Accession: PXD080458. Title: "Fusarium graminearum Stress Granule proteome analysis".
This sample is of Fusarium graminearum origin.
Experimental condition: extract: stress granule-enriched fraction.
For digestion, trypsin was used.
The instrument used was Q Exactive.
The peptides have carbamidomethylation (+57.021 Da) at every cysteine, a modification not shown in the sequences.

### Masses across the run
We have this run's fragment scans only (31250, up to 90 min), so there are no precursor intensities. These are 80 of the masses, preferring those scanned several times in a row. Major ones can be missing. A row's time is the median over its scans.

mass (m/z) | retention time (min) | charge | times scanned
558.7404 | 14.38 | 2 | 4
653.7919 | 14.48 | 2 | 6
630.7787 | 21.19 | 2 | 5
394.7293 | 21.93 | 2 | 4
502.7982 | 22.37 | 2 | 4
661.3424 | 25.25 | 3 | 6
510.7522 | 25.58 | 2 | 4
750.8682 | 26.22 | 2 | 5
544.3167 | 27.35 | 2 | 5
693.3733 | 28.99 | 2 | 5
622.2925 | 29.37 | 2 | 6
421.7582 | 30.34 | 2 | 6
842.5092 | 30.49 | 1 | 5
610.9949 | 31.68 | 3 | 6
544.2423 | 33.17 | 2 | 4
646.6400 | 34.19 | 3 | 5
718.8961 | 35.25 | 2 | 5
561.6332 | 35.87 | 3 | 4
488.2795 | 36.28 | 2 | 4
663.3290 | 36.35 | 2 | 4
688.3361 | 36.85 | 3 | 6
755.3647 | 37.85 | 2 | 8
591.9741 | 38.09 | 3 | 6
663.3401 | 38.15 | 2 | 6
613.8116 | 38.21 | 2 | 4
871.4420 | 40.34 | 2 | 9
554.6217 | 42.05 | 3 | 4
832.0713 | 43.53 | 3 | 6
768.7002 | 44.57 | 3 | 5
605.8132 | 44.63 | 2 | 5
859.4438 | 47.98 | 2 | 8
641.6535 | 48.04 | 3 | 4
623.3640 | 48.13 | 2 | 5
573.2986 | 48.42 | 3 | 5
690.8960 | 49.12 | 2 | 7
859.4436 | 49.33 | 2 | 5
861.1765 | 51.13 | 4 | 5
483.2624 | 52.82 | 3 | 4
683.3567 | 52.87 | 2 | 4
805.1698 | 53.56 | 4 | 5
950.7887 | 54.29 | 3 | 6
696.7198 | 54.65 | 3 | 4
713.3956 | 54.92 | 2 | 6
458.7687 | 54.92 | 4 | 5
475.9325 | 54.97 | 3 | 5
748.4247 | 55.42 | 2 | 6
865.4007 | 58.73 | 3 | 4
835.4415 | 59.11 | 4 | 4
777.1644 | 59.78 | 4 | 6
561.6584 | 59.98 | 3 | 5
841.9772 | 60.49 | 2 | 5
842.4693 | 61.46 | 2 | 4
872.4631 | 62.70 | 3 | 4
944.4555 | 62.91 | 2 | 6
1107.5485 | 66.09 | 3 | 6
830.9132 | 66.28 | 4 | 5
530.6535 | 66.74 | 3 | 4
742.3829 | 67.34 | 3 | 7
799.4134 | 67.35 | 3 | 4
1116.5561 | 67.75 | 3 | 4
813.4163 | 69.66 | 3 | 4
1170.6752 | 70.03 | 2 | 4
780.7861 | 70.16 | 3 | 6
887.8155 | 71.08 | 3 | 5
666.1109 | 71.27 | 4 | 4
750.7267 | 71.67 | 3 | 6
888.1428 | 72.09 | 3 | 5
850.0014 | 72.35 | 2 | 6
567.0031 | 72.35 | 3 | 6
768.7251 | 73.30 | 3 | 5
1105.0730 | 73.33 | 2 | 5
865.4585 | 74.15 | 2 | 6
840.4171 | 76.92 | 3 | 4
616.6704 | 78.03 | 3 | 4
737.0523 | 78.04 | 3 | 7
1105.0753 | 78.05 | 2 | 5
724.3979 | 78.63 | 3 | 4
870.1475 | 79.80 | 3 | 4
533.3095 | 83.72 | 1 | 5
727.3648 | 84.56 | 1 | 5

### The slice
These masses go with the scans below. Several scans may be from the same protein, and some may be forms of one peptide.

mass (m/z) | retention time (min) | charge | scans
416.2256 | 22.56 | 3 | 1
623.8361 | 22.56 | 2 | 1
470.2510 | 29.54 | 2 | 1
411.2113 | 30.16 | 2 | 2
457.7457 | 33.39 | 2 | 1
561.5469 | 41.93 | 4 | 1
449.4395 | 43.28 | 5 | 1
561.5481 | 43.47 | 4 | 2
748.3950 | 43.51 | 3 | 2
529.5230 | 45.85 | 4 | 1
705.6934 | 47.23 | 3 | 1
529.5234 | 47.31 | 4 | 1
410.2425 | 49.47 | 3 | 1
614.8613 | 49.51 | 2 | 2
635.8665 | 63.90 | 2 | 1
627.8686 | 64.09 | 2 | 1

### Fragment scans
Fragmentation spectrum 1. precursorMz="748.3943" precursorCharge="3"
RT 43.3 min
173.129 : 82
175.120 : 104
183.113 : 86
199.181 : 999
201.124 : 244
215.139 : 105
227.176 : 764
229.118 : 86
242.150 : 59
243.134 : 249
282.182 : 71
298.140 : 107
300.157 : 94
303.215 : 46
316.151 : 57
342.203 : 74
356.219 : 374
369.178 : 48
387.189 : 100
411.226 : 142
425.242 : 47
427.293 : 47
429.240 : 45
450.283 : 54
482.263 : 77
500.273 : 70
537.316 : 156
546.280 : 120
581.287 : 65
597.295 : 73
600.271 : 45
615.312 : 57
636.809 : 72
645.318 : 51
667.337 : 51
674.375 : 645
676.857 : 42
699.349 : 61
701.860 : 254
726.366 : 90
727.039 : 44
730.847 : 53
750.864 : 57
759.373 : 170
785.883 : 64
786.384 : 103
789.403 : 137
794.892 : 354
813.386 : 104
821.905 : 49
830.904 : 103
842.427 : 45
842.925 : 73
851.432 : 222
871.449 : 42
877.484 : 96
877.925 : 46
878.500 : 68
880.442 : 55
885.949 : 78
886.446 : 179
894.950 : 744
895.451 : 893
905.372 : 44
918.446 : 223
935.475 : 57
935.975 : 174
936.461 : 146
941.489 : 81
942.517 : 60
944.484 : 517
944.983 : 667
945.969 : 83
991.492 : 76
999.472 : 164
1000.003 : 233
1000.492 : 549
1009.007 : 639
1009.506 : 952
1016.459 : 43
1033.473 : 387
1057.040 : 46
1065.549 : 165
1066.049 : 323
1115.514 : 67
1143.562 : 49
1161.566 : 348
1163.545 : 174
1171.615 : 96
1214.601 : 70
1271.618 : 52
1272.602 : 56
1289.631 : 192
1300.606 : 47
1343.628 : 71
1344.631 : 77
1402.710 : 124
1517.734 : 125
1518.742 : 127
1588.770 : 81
Peptide call: ILEVSLADLQKDEDHSFRK - 99%
Peak annotations: 173.129 SL-CO internal | 183.113 SL-H2O internal | 199.181 a2 | 201.124 SL internal | 215.139 LE-CO internal | 227.176 b2 | 229.118 EV internal | 242.150 LQ internal | 243.134 LE internal | 298.140 EVS-H2O internal | 300.157 LAD internal | 303.215 y2 | 316.151 EVS internal | 342.203 LEV internal | 356.219 b3 | 387.189 SLAD internal | 450.283 y3 | 537.316 y4 | 581.287 y9++ | 636.809 y10-NH3++ | 645.318 y10++ | 674.375 y5 | 701.860 y11++ | 750.864 y12-NH3++ | 759.373 y12++ | 785.883 y13-H2O++ | 786.384 y13-NH3++ | 789.403 y6 | 794.892 y13++ | 842.427 y14-H2O++ | 842.925 y14-NH3++ | 851.432 y14++ | 885.949 y15-H2O++ | 894.950 y15++ | 895.451 y15++ M+1 | 918.446 y7 | 935.475 y16-H2O++ | 935.975 y16-NH3++ | 944.484 y16++ | 944.983 y16++ M+1 | 1000.003 y17-H2O++ | 1000.492 y17-NH3++ | 1009.007 y17++ | 1009.506 y17++ M+1 | 1033.473 y8 | 1057.040 y18-NH3++ | 1065.549 y18++ | 1066.049 y18++ M+1 | 1143.562 y9-H2O | 1161.566 y9 | 1271.618 y10-H2O | 1272.602 y10-NH3 | 1289.631 y10 | 1402.710 y11 | 1517.734 y12 | 1518.742 y12 M+1 | 1588.770 y13

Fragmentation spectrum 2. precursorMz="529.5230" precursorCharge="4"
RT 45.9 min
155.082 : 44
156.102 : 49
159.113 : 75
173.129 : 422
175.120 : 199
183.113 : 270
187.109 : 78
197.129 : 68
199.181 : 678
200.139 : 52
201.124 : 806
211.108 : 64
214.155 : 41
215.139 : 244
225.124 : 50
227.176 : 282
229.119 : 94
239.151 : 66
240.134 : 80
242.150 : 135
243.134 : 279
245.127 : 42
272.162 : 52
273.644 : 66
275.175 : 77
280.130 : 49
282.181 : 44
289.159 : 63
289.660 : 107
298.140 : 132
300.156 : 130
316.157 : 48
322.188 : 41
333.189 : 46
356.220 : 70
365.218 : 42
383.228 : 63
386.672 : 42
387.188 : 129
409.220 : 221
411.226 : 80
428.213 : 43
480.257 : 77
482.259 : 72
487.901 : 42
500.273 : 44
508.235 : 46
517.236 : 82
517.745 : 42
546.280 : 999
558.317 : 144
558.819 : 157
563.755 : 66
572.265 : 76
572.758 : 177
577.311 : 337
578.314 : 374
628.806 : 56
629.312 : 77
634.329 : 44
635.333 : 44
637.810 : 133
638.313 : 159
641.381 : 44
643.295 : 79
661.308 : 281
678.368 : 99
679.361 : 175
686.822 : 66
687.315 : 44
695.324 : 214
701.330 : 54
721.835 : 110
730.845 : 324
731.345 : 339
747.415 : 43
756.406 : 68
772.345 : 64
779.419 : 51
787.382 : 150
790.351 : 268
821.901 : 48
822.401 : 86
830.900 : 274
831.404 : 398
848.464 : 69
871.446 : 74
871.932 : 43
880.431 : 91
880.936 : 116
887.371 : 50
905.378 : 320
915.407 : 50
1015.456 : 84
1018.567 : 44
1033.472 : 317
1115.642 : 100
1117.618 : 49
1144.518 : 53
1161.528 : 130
Compared with scan 1, the neutral mass is about 128.10 Da lighter. Recurring here: scan 1's b2 and b3. Moved by the same mass: that scan's y2 to 175.120 (y1 here), y3 to 322.188 (y2 here), y4 to 409.220 (y3 here), y5 to 546.280 (y4 here), y6 to 661.308 (y5 here).
Peptide call: ILEVSLADLQKDEDHSFR - 99%
Peak annotations: 159.113 VS-CO internal | 173.129 SL-CO internal | 175.120 y1 | 183.113 SL-H2O internal | 187.109 VS internal | 199.181 a2 | 201.124 SL internal | 211.108 EV-H2O internal | 214.155 LQ-CO internal | 215.139 LE-CO internal | 225.124 LE-H2O internal | 227.176 b2 | 229.119 EV internal | 242.150 LQ internal | 243.134 LE internal | 272.162 SLA internal | 273.644 y4++ | 300.156 LAD internal | 322.188 y2 | 356.220 b3 | 386.672 y6-H2O++ | 387.188 SLAD internal | 409.220 y3 | 428.213 ADLQ internal | 508.235 y8-H2O++ | 517.236 y8++ | 546.280 y4 | 572.265 y9-H2O++ | 572.758 y9-NH3++ | 628.806 y10-H2O++ | 629.312 y10-H2O++ M+1 | 637.810 y10++ | 638.313 y10++ M+1 | 643.295 y5-H2O | 661.308 y5 | 695.324 y11++ | 721.835 y12-H2O++ | 730.845 y12++ | 731.345 y12++ M+1 | 772.345 y6-H2O | 787.382 y13++ | 790.351 y6 | 821.901 y14-H2O++ | 822.401 y14-H2O++ M+1 | 830.900 y14++ | 831.404 y14++ M+1 | 871.932 y15-NH3++ | 880.431 y15++ | 880.936 y15++ M+1 | 887.371 y7-H2O | 905.378 y7 | 1015.456 y8-H2O | 1033.472 y8 | 1144.518 y9-NH3 | 1161.528 y9

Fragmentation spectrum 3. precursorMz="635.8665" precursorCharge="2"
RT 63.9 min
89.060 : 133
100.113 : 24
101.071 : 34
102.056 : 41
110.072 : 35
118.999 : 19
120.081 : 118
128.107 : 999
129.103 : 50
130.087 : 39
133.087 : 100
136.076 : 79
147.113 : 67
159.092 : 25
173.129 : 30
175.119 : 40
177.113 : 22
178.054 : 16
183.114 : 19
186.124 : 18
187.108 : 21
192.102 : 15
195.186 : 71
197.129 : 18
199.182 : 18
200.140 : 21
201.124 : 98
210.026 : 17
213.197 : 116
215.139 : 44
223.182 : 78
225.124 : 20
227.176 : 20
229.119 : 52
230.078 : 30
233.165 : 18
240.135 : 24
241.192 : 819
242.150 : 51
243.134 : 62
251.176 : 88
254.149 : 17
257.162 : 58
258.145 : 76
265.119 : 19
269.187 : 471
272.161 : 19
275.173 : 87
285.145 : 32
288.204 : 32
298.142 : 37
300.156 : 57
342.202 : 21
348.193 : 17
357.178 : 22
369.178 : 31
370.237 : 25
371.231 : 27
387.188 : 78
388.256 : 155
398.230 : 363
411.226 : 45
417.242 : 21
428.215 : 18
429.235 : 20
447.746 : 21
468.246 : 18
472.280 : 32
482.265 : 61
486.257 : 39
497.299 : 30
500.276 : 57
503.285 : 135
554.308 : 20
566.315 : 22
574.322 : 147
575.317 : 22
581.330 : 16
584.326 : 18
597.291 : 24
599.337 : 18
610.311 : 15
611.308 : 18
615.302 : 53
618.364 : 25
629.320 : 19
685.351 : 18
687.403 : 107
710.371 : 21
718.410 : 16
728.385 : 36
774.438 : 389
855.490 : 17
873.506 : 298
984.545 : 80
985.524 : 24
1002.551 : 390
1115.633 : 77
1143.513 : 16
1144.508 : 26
Peptide call: (ac)-ILEVSLADLQK - 85%; alternatively other - 15%
Peak annotations: 101.071 Imm-Q | 102.056 Imm-E | 128.107 a1 | 129.103 y1-H2O | 130.087 y1-NH3 | 147.113 y1 | 173.129 SL-CO internal | 183.114 SL-H2O internal | 187.108 VS internal | 201.124 SL internal | 215.139 LE-CO internal | 225.124 LE-H2O internal | 229.119 EV internal | 241.192 a2 | 242.150 LQ internal | 243.134 LE internal | 251.176 b2-H2O | 254.149 SLA-H2O internal | 257.162 y2-H2O | 258.145 y2-NH3 | 269.187 b2 | 272.161 SLA internal | 275.173 y2 | 300.156 LAD internal | 342.202 LEV internal | 357.178 DLQ internal | 370.237 a3 | 371.231 y3-NH3 | 387.188 SLAD internal | 388.256 y3 | 398.230 b3 | 428.215 ADLQ internal | 429.235 LEVS internal | 486.257 y4-NH3 | 497.299 b4 | 503.285 y4 | 566.315 b5-H2O | 574.322 y5 | 584.326 b5 | 687.403 y6 | 774.438 y7 | 855.490 y8-H2O | 873.506 y8 | 984.545 y9-H2O | 985.524 y9-NH3 | 1002.551 y9 | 1115.633 y10

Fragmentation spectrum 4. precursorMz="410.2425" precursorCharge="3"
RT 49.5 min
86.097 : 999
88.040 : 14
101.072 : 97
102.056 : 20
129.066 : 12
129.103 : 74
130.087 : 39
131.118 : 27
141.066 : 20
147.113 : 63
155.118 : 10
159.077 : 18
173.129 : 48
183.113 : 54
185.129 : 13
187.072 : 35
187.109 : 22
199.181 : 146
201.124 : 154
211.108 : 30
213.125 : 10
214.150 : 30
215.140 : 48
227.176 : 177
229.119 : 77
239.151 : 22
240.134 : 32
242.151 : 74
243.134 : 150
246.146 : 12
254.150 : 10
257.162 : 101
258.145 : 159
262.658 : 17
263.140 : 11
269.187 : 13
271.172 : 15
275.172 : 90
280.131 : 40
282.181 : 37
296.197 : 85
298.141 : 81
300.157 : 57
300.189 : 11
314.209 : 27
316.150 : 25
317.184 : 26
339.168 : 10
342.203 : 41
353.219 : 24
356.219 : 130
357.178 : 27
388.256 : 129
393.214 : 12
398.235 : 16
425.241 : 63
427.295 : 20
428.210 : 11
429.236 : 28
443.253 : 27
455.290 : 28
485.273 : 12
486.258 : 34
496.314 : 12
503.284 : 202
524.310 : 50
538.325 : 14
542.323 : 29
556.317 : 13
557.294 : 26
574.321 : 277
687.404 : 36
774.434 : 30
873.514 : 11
Against scan 3, the neutral mass is about 42.01 Da lighter. Recurring here: that scan's y1, y2, y3, y4, y5, y6, y7 and y8. Shifted by that mass: that scan's b2 to 227.176, b3 to 356.219, b4 to 455.290, b5 to 542.323.
Peptide call: ILEVSLADLQK - 99%
Peak annotations: 86.097 Imm-L/I | 88.040 Imm-D | 101.072 Imm-Q | 102.056 Imm-E | 129.103 y1-H2O | 130.087 y1-NH3 | 147.113 y1 | 159.077 AD-CO internal | 173.129 SL-CO internal | 183.113 SL-H2O internal | 185.129 LA internal | 187.072 AD internal | 187.109 VS internal | 199.181 a2 | 201.124 SL internal | 211.108 EV-H2O internal | 215.140 LE-CO internal | 227.176 b2 | 229.119 EV internal | 242.151 LQ internal | 243.134 LE internal | 257.162 y2-H2O | 258.145 y2-NH3 | 275.172 y2 | 298.141 EVS-H2O internal | 300.157 LAD internal | 316.150 EVS internal | 342.203 LEV internal | 356.219 b3 | 357.178 DLQ internal | 388.256 y3 | 427.295 a4 | 429.236 LEVS internal | 455.290 b4 | 485.273 y4-H2O | 486.258 y4-NH3 | 503.284 y4 | 524.310 b5-H2O | 542.323 b5 | 557.294 y5-NH3 | 574.321 y5 | 687.404 y6 | 774.434 y7 | 873.514 y8

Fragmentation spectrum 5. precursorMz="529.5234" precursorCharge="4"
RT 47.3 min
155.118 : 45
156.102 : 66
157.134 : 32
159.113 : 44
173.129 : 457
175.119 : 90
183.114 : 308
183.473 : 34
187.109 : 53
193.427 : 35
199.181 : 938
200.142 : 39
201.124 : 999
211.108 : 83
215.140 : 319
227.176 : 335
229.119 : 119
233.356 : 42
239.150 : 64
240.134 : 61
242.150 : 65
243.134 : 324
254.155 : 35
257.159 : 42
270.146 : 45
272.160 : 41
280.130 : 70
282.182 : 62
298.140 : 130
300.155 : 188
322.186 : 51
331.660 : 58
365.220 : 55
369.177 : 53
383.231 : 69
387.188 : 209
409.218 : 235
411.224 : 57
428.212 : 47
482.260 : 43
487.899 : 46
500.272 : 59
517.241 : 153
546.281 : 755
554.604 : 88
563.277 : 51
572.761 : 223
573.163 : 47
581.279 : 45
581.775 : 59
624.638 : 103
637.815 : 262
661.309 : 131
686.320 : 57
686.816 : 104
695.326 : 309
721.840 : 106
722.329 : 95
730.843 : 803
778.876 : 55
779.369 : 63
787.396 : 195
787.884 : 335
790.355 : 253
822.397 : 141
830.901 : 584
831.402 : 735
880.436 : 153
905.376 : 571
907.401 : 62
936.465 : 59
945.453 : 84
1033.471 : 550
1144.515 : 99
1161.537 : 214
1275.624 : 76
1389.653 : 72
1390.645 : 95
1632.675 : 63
Same precursor as scan 2. Recurring here: that scan's y8++, y9, y10++, y11++, y12++, y13++, y14++ and y15++.
Peptide call: ILEVSLADLQKDEDHSFR - 99%
Peak annotations: 159.113 VS-CO internal | 173.129 SL-CO internal | 175.119 y1 | 183.114 SL-H2O internal | 187.109 VS internal | 199.181 a2 | 201.124 SL internal | 211.108 EV-H2O internal | 215.140 LE-CO internal | 227.176 b2 | 229.119 EV internal | 242.150 LQ internal | 243.134 LE internal | 272.160 SLA internal | 300.155 LAD internal | 322.186 y2 | 387.188 SLAD internal | 409.218 y3 | 517.241 y8++ | 546.281 y4 | 572.761 y9-NH3++ | 581.279 y9++ | 637.815 y10++ | 661.309 y5 | 686.320 y11-H2O++ | 686.816 y11-NH3++ | 695.326 y11++ | 721.840 y12-H2O++ | 722.329 y12-NH3++ | 730.843 y12++ | 778.876 y13-NH3++ | 787.396 y13++ | 790.355 y6 | 822.397 y14-NH3++ | 830.901 y14++ | 831.402 y14++ M+1 | 880.436 y15++ | 905.376 y7 | 1033.471 y8 | 1144.515 y9-NH3 | 1161.537 y9 | 1389.653 y11 | 1390.645 y11 M+1

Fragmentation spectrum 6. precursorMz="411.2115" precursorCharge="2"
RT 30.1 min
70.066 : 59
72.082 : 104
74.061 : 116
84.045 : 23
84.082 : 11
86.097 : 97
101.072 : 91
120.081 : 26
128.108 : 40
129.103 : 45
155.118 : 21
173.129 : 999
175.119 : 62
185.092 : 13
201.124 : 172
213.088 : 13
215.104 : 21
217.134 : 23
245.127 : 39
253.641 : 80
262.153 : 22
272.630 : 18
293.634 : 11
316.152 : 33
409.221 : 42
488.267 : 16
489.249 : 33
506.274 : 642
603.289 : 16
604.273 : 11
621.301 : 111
Peptide call: TVDPFSR - 99%
Peak annotations: 70.066 Imm-P | 72.082 Imm-V | 74.061 a1 | 120.081 Imm-F | 173.129 a2 | 175.119 y1 | 185.092 DP-CO internal | 201.124 b2 | 213.088 DP internal | 215.104 VD internal | 245.127 y2-NH3 | 253.641 y4++ | 262.153 y2 | 316.152 b3 | 409.221 y3 | 488.267 y4-H2O | 489.249 y4-NH3 | 506.274 y4 | 603.289 y5-H2O | 604.273 y5-NH3 | 621.301 y5

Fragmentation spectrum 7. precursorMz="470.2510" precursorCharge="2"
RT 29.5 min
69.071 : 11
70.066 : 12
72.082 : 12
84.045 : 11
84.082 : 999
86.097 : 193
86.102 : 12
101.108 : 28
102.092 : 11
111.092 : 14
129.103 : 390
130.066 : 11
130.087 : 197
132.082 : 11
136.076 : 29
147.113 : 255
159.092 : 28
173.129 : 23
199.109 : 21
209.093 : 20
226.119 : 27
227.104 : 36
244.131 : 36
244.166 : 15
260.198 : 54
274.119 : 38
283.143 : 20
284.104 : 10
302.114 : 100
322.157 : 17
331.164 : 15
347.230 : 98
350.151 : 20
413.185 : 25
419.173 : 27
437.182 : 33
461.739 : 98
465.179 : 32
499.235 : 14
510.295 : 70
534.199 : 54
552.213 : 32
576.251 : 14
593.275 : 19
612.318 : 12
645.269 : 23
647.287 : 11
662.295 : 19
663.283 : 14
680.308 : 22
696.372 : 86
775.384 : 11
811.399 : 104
Peptide call: KDWYSIK - 99%
Peak annotations: 84.082 Imm-K-NH3 | 86.097 Imm-L/I | 101.108 a1 | 129.103 y1-H2O | 130.087 y1-NH3 | 136.076 Imm-Y | 147.113 y1 | 159.092 Imm-W | 226.119 b2-H2O | 227.104 b2-NH3 | 244.131 b2 | 260.198 y2 | 274.119 DW-CO internal | 302.114 DW internal | 322.157 WY-CO internal | 347.230 y3 | 350.151 WY internal | 413.185 b3-NH3 | 419.173 WYS-H2O internal | 437.182 WYS internal | 461.739 parent-NH3++ | 465.179 DWY internal | 510.295 y4 | 552.213 DWYS internal | 576.251 b4-NH3 | 593.275 b4 | 662.295 b5-H2O | 663.283 b5-NH3 | 680.308 b5 | 696.372 y5 | 775.384 b6-H2O | 811.399 y6

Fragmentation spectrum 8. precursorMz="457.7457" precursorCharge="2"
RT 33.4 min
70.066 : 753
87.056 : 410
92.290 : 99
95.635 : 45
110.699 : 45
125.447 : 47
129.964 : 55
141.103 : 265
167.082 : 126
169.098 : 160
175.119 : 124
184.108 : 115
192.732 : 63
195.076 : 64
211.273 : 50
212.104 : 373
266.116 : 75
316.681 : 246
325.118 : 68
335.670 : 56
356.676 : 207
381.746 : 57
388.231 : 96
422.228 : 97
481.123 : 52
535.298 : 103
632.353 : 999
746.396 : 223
Peptide call: APNPFNVR - 99%
Peak annotations: 70.066 Imm-P | 87.056 Imm-N | 141.103 a2 | 169.098 b2 | 175.119 y1 | 184.108 PN-CO internal | 212.104 PN internal | 266.116 b3-NH3 | 316.681 y5++ | 388.231 y3 | 422.228 y7++ | 535.298 y4 | 632.353 y5 | 746.396 y6

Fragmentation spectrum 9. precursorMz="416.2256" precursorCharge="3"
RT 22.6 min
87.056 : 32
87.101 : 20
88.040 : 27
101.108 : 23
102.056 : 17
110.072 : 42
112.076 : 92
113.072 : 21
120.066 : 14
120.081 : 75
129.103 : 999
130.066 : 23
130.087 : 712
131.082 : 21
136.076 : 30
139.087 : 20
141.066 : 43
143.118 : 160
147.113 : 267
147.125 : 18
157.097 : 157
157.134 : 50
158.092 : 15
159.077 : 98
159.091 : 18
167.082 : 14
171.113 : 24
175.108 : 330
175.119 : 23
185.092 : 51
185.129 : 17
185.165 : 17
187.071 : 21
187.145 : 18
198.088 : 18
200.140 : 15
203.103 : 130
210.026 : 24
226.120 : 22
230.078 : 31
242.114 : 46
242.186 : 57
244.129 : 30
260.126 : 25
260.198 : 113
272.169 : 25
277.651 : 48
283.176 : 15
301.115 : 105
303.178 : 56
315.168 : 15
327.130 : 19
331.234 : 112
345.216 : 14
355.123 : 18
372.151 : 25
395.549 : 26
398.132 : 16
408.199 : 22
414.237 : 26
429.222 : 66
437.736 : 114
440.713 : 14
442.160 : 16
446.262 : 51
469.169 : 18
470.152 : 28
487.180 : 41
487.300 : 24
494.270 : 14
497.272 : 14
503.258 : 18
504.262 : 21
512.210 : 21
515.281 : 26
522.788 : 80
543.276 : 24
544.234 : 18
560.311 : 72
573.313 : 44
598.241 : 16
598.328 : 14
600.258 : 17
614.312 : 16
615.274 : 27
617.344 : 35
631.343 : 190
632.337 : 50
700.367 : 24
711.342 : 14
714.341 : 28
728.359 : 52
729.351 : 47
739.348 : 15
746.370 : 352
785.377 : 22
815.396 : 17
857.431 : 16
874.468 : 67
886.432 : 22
Peptide call: TTGLKN(deam)ANDALK - 98%
Peak annotations: 87.056 Imm-N | 88.040 Imm-D | 101.108 Imm-K | 129.103 y1-H2O | 130.087 y1-NH3 | 131.082 TG-CO internal | 141.066 TG-H2O internal | 143.118 GL-CO internal | 147.113 y1 | 157.134 AL-CO internal | 159.077 TG internal | 171.113 GL internal | 175.108 a2 | 185.092 b2-H2O | 185.129 AL internal | 187.071 N(deam)A internal | 203.103 b2 | 230.078 ND internal | 242.114 b3-H2O | 242.186 y2-H2O | 244.129 KN(deam) internal | 260.126 b3 | 260.198 y2 | 301.115 N(deam)AN internal | 315.168 KN(deam)A internal | 331.234 y3 | 372.151 ANDA internal | 414.237 GLKN(deam) internal | 429.222 y8-NH3++ | 437.736 y8++ | 446.262 y4 | 522.788 y10++ | 543.276 y5-NH3 | 573.313 y11++ | 614.312 y6-NH3 | 631.343 y6 | 728.359 y7-H2O | 746.370 y7 | 857.431 y8-NH3 | 874.468 y8

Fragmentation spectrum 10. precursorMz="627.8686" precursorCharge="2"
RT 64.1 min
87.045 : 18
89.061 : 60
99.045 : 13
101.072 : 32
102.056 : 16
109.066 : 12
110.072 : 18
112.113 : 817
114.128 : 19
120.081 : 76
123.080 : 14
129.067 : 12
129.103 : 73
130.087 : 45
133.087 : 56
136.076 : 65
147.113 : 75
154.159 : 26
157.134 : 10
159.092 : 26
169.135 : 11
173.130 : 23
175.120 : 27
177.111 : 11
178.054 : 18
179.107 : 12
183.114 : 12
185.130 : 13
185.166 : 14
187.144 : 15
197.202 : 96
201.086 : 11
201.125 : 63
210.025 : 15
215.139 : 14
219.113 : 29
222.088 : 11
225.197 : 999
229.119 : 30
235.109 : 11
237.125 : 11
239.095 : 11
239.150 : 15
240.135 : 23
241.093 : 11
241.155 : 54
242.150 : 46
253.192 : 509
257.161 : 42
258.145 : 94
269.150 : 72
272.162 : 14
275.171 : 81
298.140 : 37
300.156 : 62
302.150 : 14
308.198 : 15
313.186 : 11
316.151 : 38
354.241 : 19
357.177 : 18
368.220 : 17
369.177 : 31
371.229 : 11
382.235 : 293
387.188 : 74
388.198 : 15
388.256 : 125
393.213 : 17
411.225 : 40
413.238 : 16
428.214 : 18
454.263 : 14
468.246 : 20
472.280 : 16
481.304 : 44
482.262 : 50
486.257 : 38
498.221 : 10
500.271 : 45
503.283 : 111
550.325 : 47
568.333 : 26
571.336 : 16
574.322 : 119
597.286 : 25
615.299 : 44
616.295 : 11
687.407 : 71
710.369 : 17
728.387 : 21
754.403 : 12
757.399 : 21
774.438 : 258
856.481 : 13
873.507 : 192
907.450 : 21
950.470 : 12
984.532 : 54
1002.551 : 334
Compared with scan 4, this peptide measures about 26.02 Da heavier. Shared peaks include that scan's y1, y2, y3, y4, y5, y6, y7 and y8. Shifted by that mass: scan 4's b2 to 253.192, b3 to 382.235, b4 to 481.304, b5 to 568.333.
Peptide call: (+26)-ILEVSLADLQK - 85%; alternatively other - 15%
Peak annotations: 101.072 Imm-Q | 102.056 Imm-E | 112.113 a1 | 129.103 y1-H2O | 130.087 y1-NH3 | 147.113 y1 | 157.134 LA-CO internal | 173.130 SL-CO internal | 183.114 SL-H2O internal | 185.130 LA internal | 201.125 SL internal | 225.197 a2 | 229.119 EV internal | 242.150 LQ internal | 253.192 b2 | 257.161 y2-H2O | 258.145 y2-NH3 | 272.162 SLA internal | 275.171 y2 | 298.140 EVS-H2O internal | 300.156 LAD internal | 316.151 EVS internal | 354.241 a3 | 357.177 DLQ internal | 371.229 y3-NH3 | 382.235 b3 | 387.188 SLAD internal | 388.256 y3 | 413.238 LADL internal | 428.214 ADLQ internal | 481.304 b4 | 486.257 y4-NH3 | 503.283 y4 | 550.325 b5-H2O | 568.333 b5 | 574.322 y5 | 687.407 y6 | 774.438 y7 | 856.481 y8-NH3 | 873.507 y8 | 984.532 y9-H2O | 1002.551 y9

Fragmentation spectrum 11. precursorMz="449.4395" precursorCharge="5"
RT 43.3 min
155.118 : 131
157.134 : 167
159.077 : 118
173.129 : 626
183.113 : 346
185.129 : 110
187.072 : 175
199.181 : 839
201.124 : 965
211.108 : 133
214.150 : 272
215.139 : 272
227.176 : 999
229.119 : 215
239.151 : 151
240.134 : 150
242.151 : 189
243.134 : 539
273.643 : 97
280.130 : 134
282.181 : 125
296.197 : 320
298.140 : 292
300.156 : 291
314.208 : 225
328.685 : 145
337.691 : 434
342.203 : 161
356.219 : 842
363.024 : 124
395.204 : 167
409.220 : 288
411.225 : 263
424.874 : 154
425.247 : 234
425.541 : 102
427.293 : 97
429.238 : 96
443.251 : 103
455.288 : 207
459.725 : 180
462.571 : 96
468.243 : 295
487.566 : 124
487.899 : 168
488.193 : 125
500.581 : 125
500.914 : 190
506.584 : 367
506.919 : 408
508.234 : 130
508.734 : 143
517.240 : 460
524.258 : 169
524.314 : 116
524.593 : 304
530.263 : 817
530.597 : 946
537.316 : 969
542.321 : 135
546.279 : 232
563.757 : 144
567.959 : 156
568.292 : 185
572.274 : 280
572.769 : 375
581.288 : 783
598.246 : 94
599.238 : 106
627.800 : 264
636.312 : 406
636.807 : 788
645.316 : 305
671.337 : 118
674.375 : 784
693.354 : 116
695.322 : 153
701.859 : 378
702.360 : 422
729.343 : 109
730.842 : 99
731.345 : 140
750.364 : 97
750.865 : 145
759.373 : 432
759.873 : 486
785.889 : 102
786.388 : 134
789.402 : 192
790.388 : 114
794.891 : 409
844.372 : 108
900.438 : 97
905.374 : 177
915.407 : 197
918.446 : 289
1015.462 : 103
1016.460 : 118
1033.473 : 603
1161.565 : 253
The same neutral mass as scan 1, at another charge and at about the same time. Shared peaks include scan 1's y7, y8, y9, y9++, y10++, y11++, y12++ and y13++.
Peptide call: ILEVSLADLQKDEDHSFRK - 99%
Peak annotations: 157.134 LA-CO internal | 159.077 AD-CO internal | 173.129 SL-CO internal | 183.113 SL-H2O internal | 185.129 LA internal | 187.072 AD internal | 199.181 a2 | 201.124 SL internal | 211.108 EV-H2O internal | 215.139 LE-CO internal | 227.176 b2 | 229.119 EV internal | 242.151 LQ internal | 243.134 LE internal | 300.156 LAD internal | 328.685 y5-H2O++ | 337.691 y5++ | 342.203 LEV internal | 356.219 b3 | 395.204 y6++ | 427.293 a4 | 429.238 LEVS internal | 455.288 b4 | 459.725 y7++ | 468.243 y11+++ | 506.584 y12+++ | 506.919 y12+++ M+1 | 508.234 y8-H2O++ | 508.734 y8-H2O++ M+1 | 517.240 y8++ | 524.314 b5-H2O | 530.263 y13+++ | 530.597 y13+++ M+1 | 537.316 y4 | 542.321 b5 | 567.959 y14+++ | 568.292 y14+++ M+1 | 572.769 y9-NH3++ | 581.288 y9++ | 636.312 y10-H2O++ | 636.807 y10-NH3++ | 645.316 y10++ | 674.375 y5 | 701.859 y11++ | 702.360 y11++ M+1 | 750.364 y12-H2O++ | 750.865 y12-NH3++ | 759.373 y12++ | 759.873 y12++ M+1 | 785.889 y13-H2O++ | 786.388 y13-H2O++ M+1 | 789.402 y6 | 794.891 y13++ | 900.438 y7-H2O | 918.446 y7 | 1015.462 y8-H2O | 1016.460 y8-H2O M+1 | 1033.473 y8 | 1161.565 y9

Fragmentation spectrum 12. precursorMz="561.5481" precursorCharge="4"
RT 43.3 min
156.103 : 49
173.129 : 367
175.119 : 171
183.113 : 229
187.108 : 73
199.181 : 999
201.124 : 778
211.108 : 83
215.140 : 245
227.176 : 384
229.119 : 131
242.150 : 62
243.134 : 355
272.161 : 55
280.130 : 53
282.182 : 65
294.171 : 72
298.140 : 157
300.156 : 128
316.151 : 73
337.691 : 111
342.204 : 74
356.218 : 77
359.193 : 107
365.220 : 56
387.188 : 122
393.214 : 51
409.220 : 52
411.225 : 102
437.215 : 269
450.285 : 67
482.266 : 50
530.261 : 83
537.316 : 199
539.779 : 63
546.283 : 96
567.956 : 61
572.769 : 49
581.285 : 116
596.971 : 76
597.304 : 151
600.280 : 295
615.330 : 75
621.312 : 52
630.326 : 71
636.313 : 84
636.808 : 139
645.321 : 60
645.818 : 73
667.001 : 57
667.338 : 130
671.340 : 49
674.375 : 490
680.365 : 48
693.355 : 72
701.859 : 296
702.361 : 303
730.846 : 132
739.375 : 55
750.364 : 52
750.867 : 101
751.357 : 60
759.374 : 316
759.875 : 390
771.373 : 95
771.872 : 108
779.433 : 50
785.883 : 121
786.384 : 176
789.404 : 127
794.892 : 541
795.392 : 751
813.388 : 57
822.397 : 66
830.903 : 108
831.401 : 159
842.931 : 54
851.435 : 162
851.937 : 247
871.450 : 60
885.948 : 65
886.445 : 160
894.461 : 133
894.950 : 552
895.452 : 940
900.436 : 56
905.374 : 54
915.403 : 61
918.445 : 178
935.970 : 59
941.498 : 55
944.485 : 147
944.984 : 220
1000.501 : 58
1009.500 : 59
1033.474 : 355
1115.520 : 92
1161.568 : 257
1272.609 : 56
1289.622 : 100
Same neutral mass as scan 11, in a different charge state and at about the same time. The peaks in common include that scan's y9, y9++, y10++, y11++, y12++, y13++, y13+++ and y14+++.
Peptide call: ILEVSLADLQKDEDHSFRK - 99%
Peak annotations: 173.129 SL-CO internal | 183.113 SL-H2O internal | 187.108 VS internal | 199.181 a2 | 201.124 SL internal | 211.108 EV-H2O internal | 215.140 LE-CO internal | 227.176 b2 | 229.119 EV internal | 242.150 LQ internal | 243.134 LE internal | 272.161 SLA internal | 298.140 EVS-H2O internal | 300.156 LAD internal | 316.151 EVS internal | 337.691 y5++ | 356.218 b3 | 387.188 SLAD internal | 450.285 y3 | 530.261 y13+++ | 537.316 y4 | 567.956 y14+++ | 572.769 y9-NH3++ | 581.285 y9++ | 596.971 y15+++ | 597.304 y15+++ M+1 | 636.313 y10-H2O++ | 636.808 y10-NH3++ | 645.321 y10++ | 645.818 y10++ M+1 | 674.375 y5 | 701.859 y11++ | 702.361 y11++ M+1 | 750.364 y12-H2O++ | 750.867 y12-NH3++ | 759.374 y12++ | 759.875 y12++ M+1 | 785.883 y13-H2O++ | 786.384 y13-NH3++ | 789.404 y6 | 794.892 y13++ | 795.392 y13++ M+1 | 851.435 y14++ | 851.937 y14++ M+1 | 885.948 y15-H2O++ | 886.445 y15-NH3++ | 894.950 y15++ | 895.452 y15++ M+1 | 900.436 y7-H2O | 918.445 y7 | 935.970 y16-NH3++ | 944.485 y16++ | 944.984 y16++ M+1 | 1000.501 y17-NH3++ | 1033.474 y8 | 1161.568 y9 | 1272.609 y10-NH3 | 1289.622 y10
Probable co-eluting peptide: LIDVAIDYAK (2+), giving 342.204 b3 | 680.365 y6 | 779.433 y7 | 894.461 y8

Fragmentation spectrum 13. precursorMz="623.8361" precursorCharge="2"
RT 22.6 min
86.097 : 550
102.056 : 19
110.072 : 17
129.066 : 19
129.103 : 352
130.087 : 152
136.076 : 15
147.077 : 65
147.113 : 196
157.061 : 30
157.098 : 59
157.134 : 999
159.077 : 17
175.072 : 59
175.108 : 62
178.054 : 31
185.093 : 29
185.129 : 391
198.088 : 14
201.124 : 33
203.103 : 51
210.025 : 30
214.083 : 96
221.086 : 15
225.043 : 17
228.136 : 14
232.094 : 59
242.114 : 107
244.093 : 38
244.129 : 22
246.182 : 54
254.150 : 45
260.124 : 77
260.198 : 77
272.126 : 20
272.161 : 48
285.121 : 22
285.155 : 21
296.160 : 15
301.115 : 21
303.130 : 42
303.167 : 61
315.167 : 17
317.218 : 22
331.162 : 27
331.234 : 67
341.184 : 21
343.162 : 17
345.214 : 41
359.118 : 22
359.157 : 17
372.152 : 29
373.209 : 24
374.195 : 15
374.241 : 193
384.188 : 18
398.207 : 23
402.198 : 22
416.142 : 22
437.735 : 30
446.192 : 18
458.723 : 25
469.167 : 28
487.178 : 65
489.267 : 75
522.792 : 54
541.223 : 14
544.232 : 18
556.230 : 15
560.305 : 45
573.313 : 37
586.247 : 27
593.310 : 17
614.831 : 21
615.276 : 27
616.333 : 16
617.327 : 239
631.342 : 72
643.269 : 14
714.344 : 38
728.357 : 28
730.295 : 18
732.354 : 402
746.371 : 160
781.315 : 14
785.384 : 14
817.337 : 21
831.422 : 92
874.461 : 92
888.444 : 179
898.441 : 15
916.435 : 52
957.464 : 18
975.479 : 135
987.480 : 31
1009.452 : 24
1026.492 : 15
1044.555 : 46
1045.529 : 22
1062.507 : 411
The same neutral mass as scan 9, at another charge and at about the same time. The peaks in common include scan 9's y2, y3, y6, y7, y8, y8++, y10++ and y11++.
Peptide call: TTGLKN(deam)ANDALK - 99%
Peak annotations: 86.097 Imm-L/I | 129.103 y1-H2O | 130.087 y1-NH3 | 147.113 y1 | 175.108 a2 | 185.093 b2-H2O | 203.103 b2 | 242.114 b3-H2O | 254.150 TGL-H2O internal | 260.124 b3 | 260.198 y2 | 272.161 TGL internal | 301.115 N(deam)AN internal | 315.167 KN(deam)A internal | 331.234 y3 | 345.214 a4 | 372.152 ANDA internal | 373.209 b4 | 416.142 N(deam)AND internal | 437.735 y8++ | 458.723 b9++ | 522.792 y10++ | 560.305 y5 | 573.313 y11++ | 614.831 parent-H2O++ | 616.333 b6 | 631.342 y6 | 728.357 y7-H2O | 746.371 y7 | 874.461 y8 | 888.444 a9 | 916.435 b9 | 987.480 b10

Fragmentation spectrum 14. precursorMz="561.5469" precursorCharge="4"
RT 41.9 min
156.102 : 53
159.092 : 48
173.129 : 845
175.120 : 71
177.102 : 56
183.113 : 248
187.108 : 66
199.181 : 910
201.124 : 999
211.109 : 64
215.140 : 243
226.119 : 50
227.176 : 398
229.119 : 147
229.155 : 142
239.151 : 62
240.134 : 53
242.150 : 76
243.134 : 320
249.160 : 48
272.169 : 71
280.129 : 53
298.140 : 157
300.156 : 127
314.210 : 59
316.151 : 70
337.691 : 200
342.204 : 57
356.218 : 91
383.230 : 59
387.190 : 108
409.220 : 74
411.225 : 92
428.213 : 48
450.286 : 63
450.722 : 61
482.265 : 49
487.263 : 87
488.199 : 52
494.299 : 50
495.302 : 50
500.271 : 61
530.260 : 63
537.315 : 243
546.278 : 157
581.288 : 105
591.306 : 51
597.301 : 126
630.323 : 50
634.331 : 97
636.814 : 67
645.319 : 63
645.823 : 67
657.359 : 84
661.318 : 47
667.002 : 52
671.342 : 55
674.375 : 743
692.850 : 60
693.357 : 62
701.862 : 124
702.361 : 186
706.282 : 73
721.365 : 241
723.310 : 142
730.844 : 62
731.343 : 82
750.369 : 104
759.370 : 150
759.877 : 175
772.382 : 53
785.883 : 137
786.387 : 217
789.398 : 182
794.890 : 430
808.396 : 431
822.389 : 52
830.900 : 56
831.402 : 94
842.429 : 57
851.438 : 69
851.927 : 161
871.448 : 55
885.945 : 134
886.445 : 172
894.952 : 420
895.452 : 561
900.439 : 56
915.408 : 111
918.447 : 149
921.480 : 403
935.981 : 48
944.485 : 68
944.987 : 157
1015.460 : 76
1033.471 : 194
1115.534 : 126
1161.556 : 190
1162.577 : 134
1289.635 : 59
Same neutral mass as scan 1, in a different charge state. Recurring here: scan 1's y10, y10++, y11++, y12++, y13++, y14++, y15++ and y16++.
Peptide call: ILEVSLADLQKDEDHSFRK - 99%
Peak annotations: 173.129 SL-CO internal | 183.113 SL-H2O internal | 187.108 VS internal | 199.181 a2 | 201.124 SL internal | 211.109 EV-H2O internal | 215.140 LE-CO internal | 227.176 b2 | 229.119 EV internal | 242.150 LQ internal | 243.134 LE internal | 298.140 EVS-H2O internal | 300.156 LAD internal | 316.151 EVS internal | 337.691 y5++ | 342.204 LEV internal | 356.218 b3 | 387.190 SLAD internal | 428.213 ADLQ internal | 450.286 y3 | 450.722 y7-H2O++ | 488.199 KDED internal | 530.260 y13+++ | 537.315 y4 | 581.288 y9++ | 636.814 y10-NH3++ | 645.319 y10++ | 645.823 y10++ M+1 | 657.359 y5-NH3 | 674.375 y5 | 692.850 y11-H2O++ | 693.357 y11-NH3++ | 701.862 y11++ | 702.361 y11++ M+1 | 750.369 y12-H2O++ | 759.370 y12++ | 759.877 y12++ M+1 | 772.382 y6-NH3 | 785.883 y13-H2O++ | 786.387 y13-NH3++ | 789.398 y6 | 794.890 y13++ | 842.429 y14-H2O++ | 851.438 y14++ | 885.945 y15-H2O++ | 886.445 y15-NH3++ | 894.952 y15++ | 895.452 y15++ M+1 | 900.439 y7-H2O | 918.447 y7 | 935.981 y16-NH3++ | 944.485 y16++ | 1015.460 y8-H2O | 1033.471 y8 | 1161.556 y9 | 1289.635 y10

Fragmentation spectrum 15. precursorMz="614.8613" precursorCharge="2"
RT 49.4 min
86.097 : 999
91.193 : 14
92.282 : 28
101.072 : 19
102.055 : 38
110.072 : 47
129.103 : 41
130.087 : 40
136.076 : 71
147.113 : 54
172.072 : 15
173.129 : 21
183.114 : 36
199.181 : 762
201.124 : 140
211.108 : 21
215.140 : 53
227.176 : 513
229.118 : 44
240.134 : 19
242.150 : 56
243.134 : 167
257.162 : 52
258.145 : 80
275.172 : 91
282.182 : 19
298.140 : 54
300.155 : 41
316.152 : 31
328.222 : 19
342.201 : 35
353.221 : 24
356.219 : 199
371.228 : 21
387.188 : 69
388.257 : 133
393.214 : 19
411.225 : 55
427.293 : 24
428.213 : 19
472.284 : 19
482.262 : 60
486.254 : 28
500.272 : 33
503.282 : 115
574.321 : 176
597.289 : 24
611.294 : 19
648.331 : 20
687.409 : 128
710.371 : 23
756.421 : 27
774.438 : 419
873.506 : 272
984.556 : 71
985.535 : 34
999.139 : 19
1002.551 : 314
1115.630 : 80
Same neutral mass as scan 4, in a different charge state and at about the same time. Shared peaks include that scan's y1, y2, y3, y4, y5, y6, y7 and y8.
Peptide call: ILEVSLADLQK - 99%
Peak annotations: 86.097 Imm-L/I | 101.072 Imm-Q | 102.055 Imm-E | 129.103 y1-H2O | 130.087 y1-NH3 | 147.113 y1 | 173.129 SL-CO internal | 183.114 SL-H2O internal | 199.181 a2 | 201.124 SL internal | 211.108 EV-H2O internal | 215.140 LE-CO internal | 227.176 b2 | 229.118 EV internal | 242.150 LQ internal | 243.134 LE internal | 257.162 y2-H2O | 258.145 y2-NH3 | 275.172 y2 | 298.140 EVS-H2O internal | 300.155 LAD internal | 316.152 EVS internal | 328.222 a3 | 342.201 LEV internal | 356.219 b3 | 371.228 y3-NH3 | 387.188 SLAD internal | 388.257 y3 | 428.213 ADLQ internal | 486.254 y4-NH3 | 503.282 y4 | 574.321 y5 | 687.409 y6 | 756.421 y7-H2O | 774.438 y7 | 873.506 y8 | 1002.551 y9 | 1115.630 y10

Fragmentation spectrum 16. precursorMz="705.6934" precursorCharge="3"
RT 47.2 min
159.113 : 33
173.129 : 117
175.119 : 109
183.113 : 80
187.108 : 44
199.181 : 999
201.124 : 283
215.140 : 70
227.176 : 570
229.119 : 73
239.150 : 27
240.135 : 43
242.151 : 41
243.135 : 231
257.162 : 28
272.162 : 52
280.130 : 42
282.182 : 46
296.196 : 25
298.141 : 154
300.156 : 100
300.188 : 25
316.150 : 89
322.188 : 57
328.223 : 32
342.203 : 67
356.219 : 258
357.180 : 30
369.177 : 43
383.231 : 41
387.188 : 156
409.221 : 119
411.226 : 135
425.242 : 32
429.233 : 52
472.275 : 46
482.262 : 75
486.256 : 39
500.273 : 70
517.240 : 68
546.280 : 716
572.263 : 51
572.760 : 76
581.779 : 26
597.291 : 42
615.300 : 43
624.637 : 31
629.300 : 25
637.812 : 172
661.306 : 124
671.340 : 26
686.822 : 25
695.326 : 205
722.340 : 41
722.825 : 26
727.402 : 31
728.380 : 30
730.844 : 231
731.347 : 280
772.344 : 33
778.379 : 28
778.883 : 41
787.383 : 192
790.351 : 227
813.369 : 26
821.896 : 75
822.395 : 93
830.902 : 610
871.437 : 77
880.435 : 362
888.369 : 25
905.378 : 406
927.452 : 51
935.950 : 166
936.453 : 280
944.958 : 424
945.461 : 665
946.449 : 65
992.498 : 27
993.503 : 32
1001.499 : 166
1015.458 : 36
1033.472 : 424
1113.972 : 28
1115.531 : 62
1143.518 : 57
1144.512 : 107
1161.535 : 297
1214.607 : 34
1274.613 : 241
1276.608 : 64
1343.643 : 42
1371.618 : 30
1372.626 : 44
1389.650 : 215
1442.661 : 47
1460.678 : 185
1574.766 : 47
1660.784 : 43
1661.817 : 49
Same neutral mass as scan 2, at another charge. Recurring here: scan 2's y8++, y9, y10++, y11++, y12++, y13++, y14++ and y15++.
Peptide call: ILEVSLADLQKDEDHSFR - 99%
Peak annotations: 159.113 VS-CO internal | 173.129 SL-CO internal | 175.119 y1 | 183.113 SL-H2O internal | 187.108 VS internal | 199.181 a2 | 201.124 SL internal | 215.140 LE-CO internal | 227.176 b2 | 229.119 EV internal | 242.151 LQ internal | 243.135 LE internal | 257.162 QK internal | 272.162 SLA internal | 298.141 EVS-H2O internal | 300.156 LAD internal | 316.150 EVS internal | 322.188 y2 | 328.223 a3 | 342.203 LEV internal | 356.219 b3 | 357.180 DLQ internal | 387.188 SLAD internal | 409.221 y3 | 429.233 LEVS internal | 517.240 y8++ | 546.280 y4 | 572.263 y9-H2O++ | 572.760 y9-NH3++ | 629.300 y10-NH3++ | 637.812 y10++ | 661.306 y5 | 695.326 y11++ | 730.844 y12++ | 731.347 y12++ M+1 | 772.344 y6-H2O | 778.379 y13-H2O++ | 778.883 y13-H2O++ M+1 | 787.383 y13++ | 790.351 y6 | 821.896 y14-H2O++ | 822.395 y14-NH3++ | 830.902 y14++ | 871.437 y15-H2O++ | 880.435 y15++ | 905.378 y7 | 935.950 y16-H2O++ | 936.453 y16-NH3++ | 944.958 y16++ | 945.461 y16++ M+1 | 992.498 y17-H2O++ | 1001.499 y17++ | 1015.458 y8-H2O | 1033.472 y8 | 1143.518 y9-H2O | 1144.512 y9-NH3 | 1161.535 y9 | 1274.613 y10 | 1372.626 y11-NH3 | 1389.650 y11 | 1442.661 y12-H2O | 1460.678 y12 | 1660.784 y14

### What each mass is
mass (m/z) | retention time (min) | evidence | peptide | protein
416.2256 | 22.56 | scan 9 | TTGLKN(deam)ANDALK | RPS1
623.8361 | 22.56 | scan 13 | TTGLKN(deam)ANDALK | RPS1
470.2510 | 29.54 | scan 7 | KDWYSIK | RPS1
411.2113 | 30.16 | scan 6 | TVDPFSR | RPS1
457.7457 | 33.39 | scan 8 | APNPFNVR | RPS1
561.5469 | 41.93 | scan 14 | ILEVSLADLQKDEDHSFRK | RPS1
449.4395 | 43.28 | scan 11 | ILEVSLADLQKDEDHSFRK | RPS1
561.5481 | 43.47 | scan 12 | ILEVSLADLQKDEDHSFRK | RPS1
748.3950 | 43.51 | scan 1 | ILEVSLADLQKDEDHSFRK | RPS1
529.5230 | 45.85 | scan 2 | ILEVSLADLQKDEDHSFR | RPS1
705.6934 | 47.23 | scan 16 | ILEVSLADLQKDEDHSFR | RPS1
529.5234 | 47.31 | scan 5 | ILEVSLADLQKDEDHSFR | RPS1
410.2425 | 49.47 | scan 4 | ILEVSLADLQK | RPS1
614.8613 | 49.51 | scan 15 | ILEVSLADLQK | RPS1
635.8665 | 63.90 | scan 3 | (ac)-ILEVSLADLQK | RPS1
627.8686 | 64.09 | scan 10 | (+26)-ILEVSLADLQK | RPS1

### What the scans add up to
- Scans 1, 2, 3, 4, 5, 6, 7, 8, 9, 10, 11, 12, 13, 14, 15 and 16: 7 peptides of Small ribosomal subunit protein eS1 (RPS1, A0A2H3HJP7, Gibberella zeae). These scans cover residues 20-41, 51-62 and 65-83 of its 256 residues.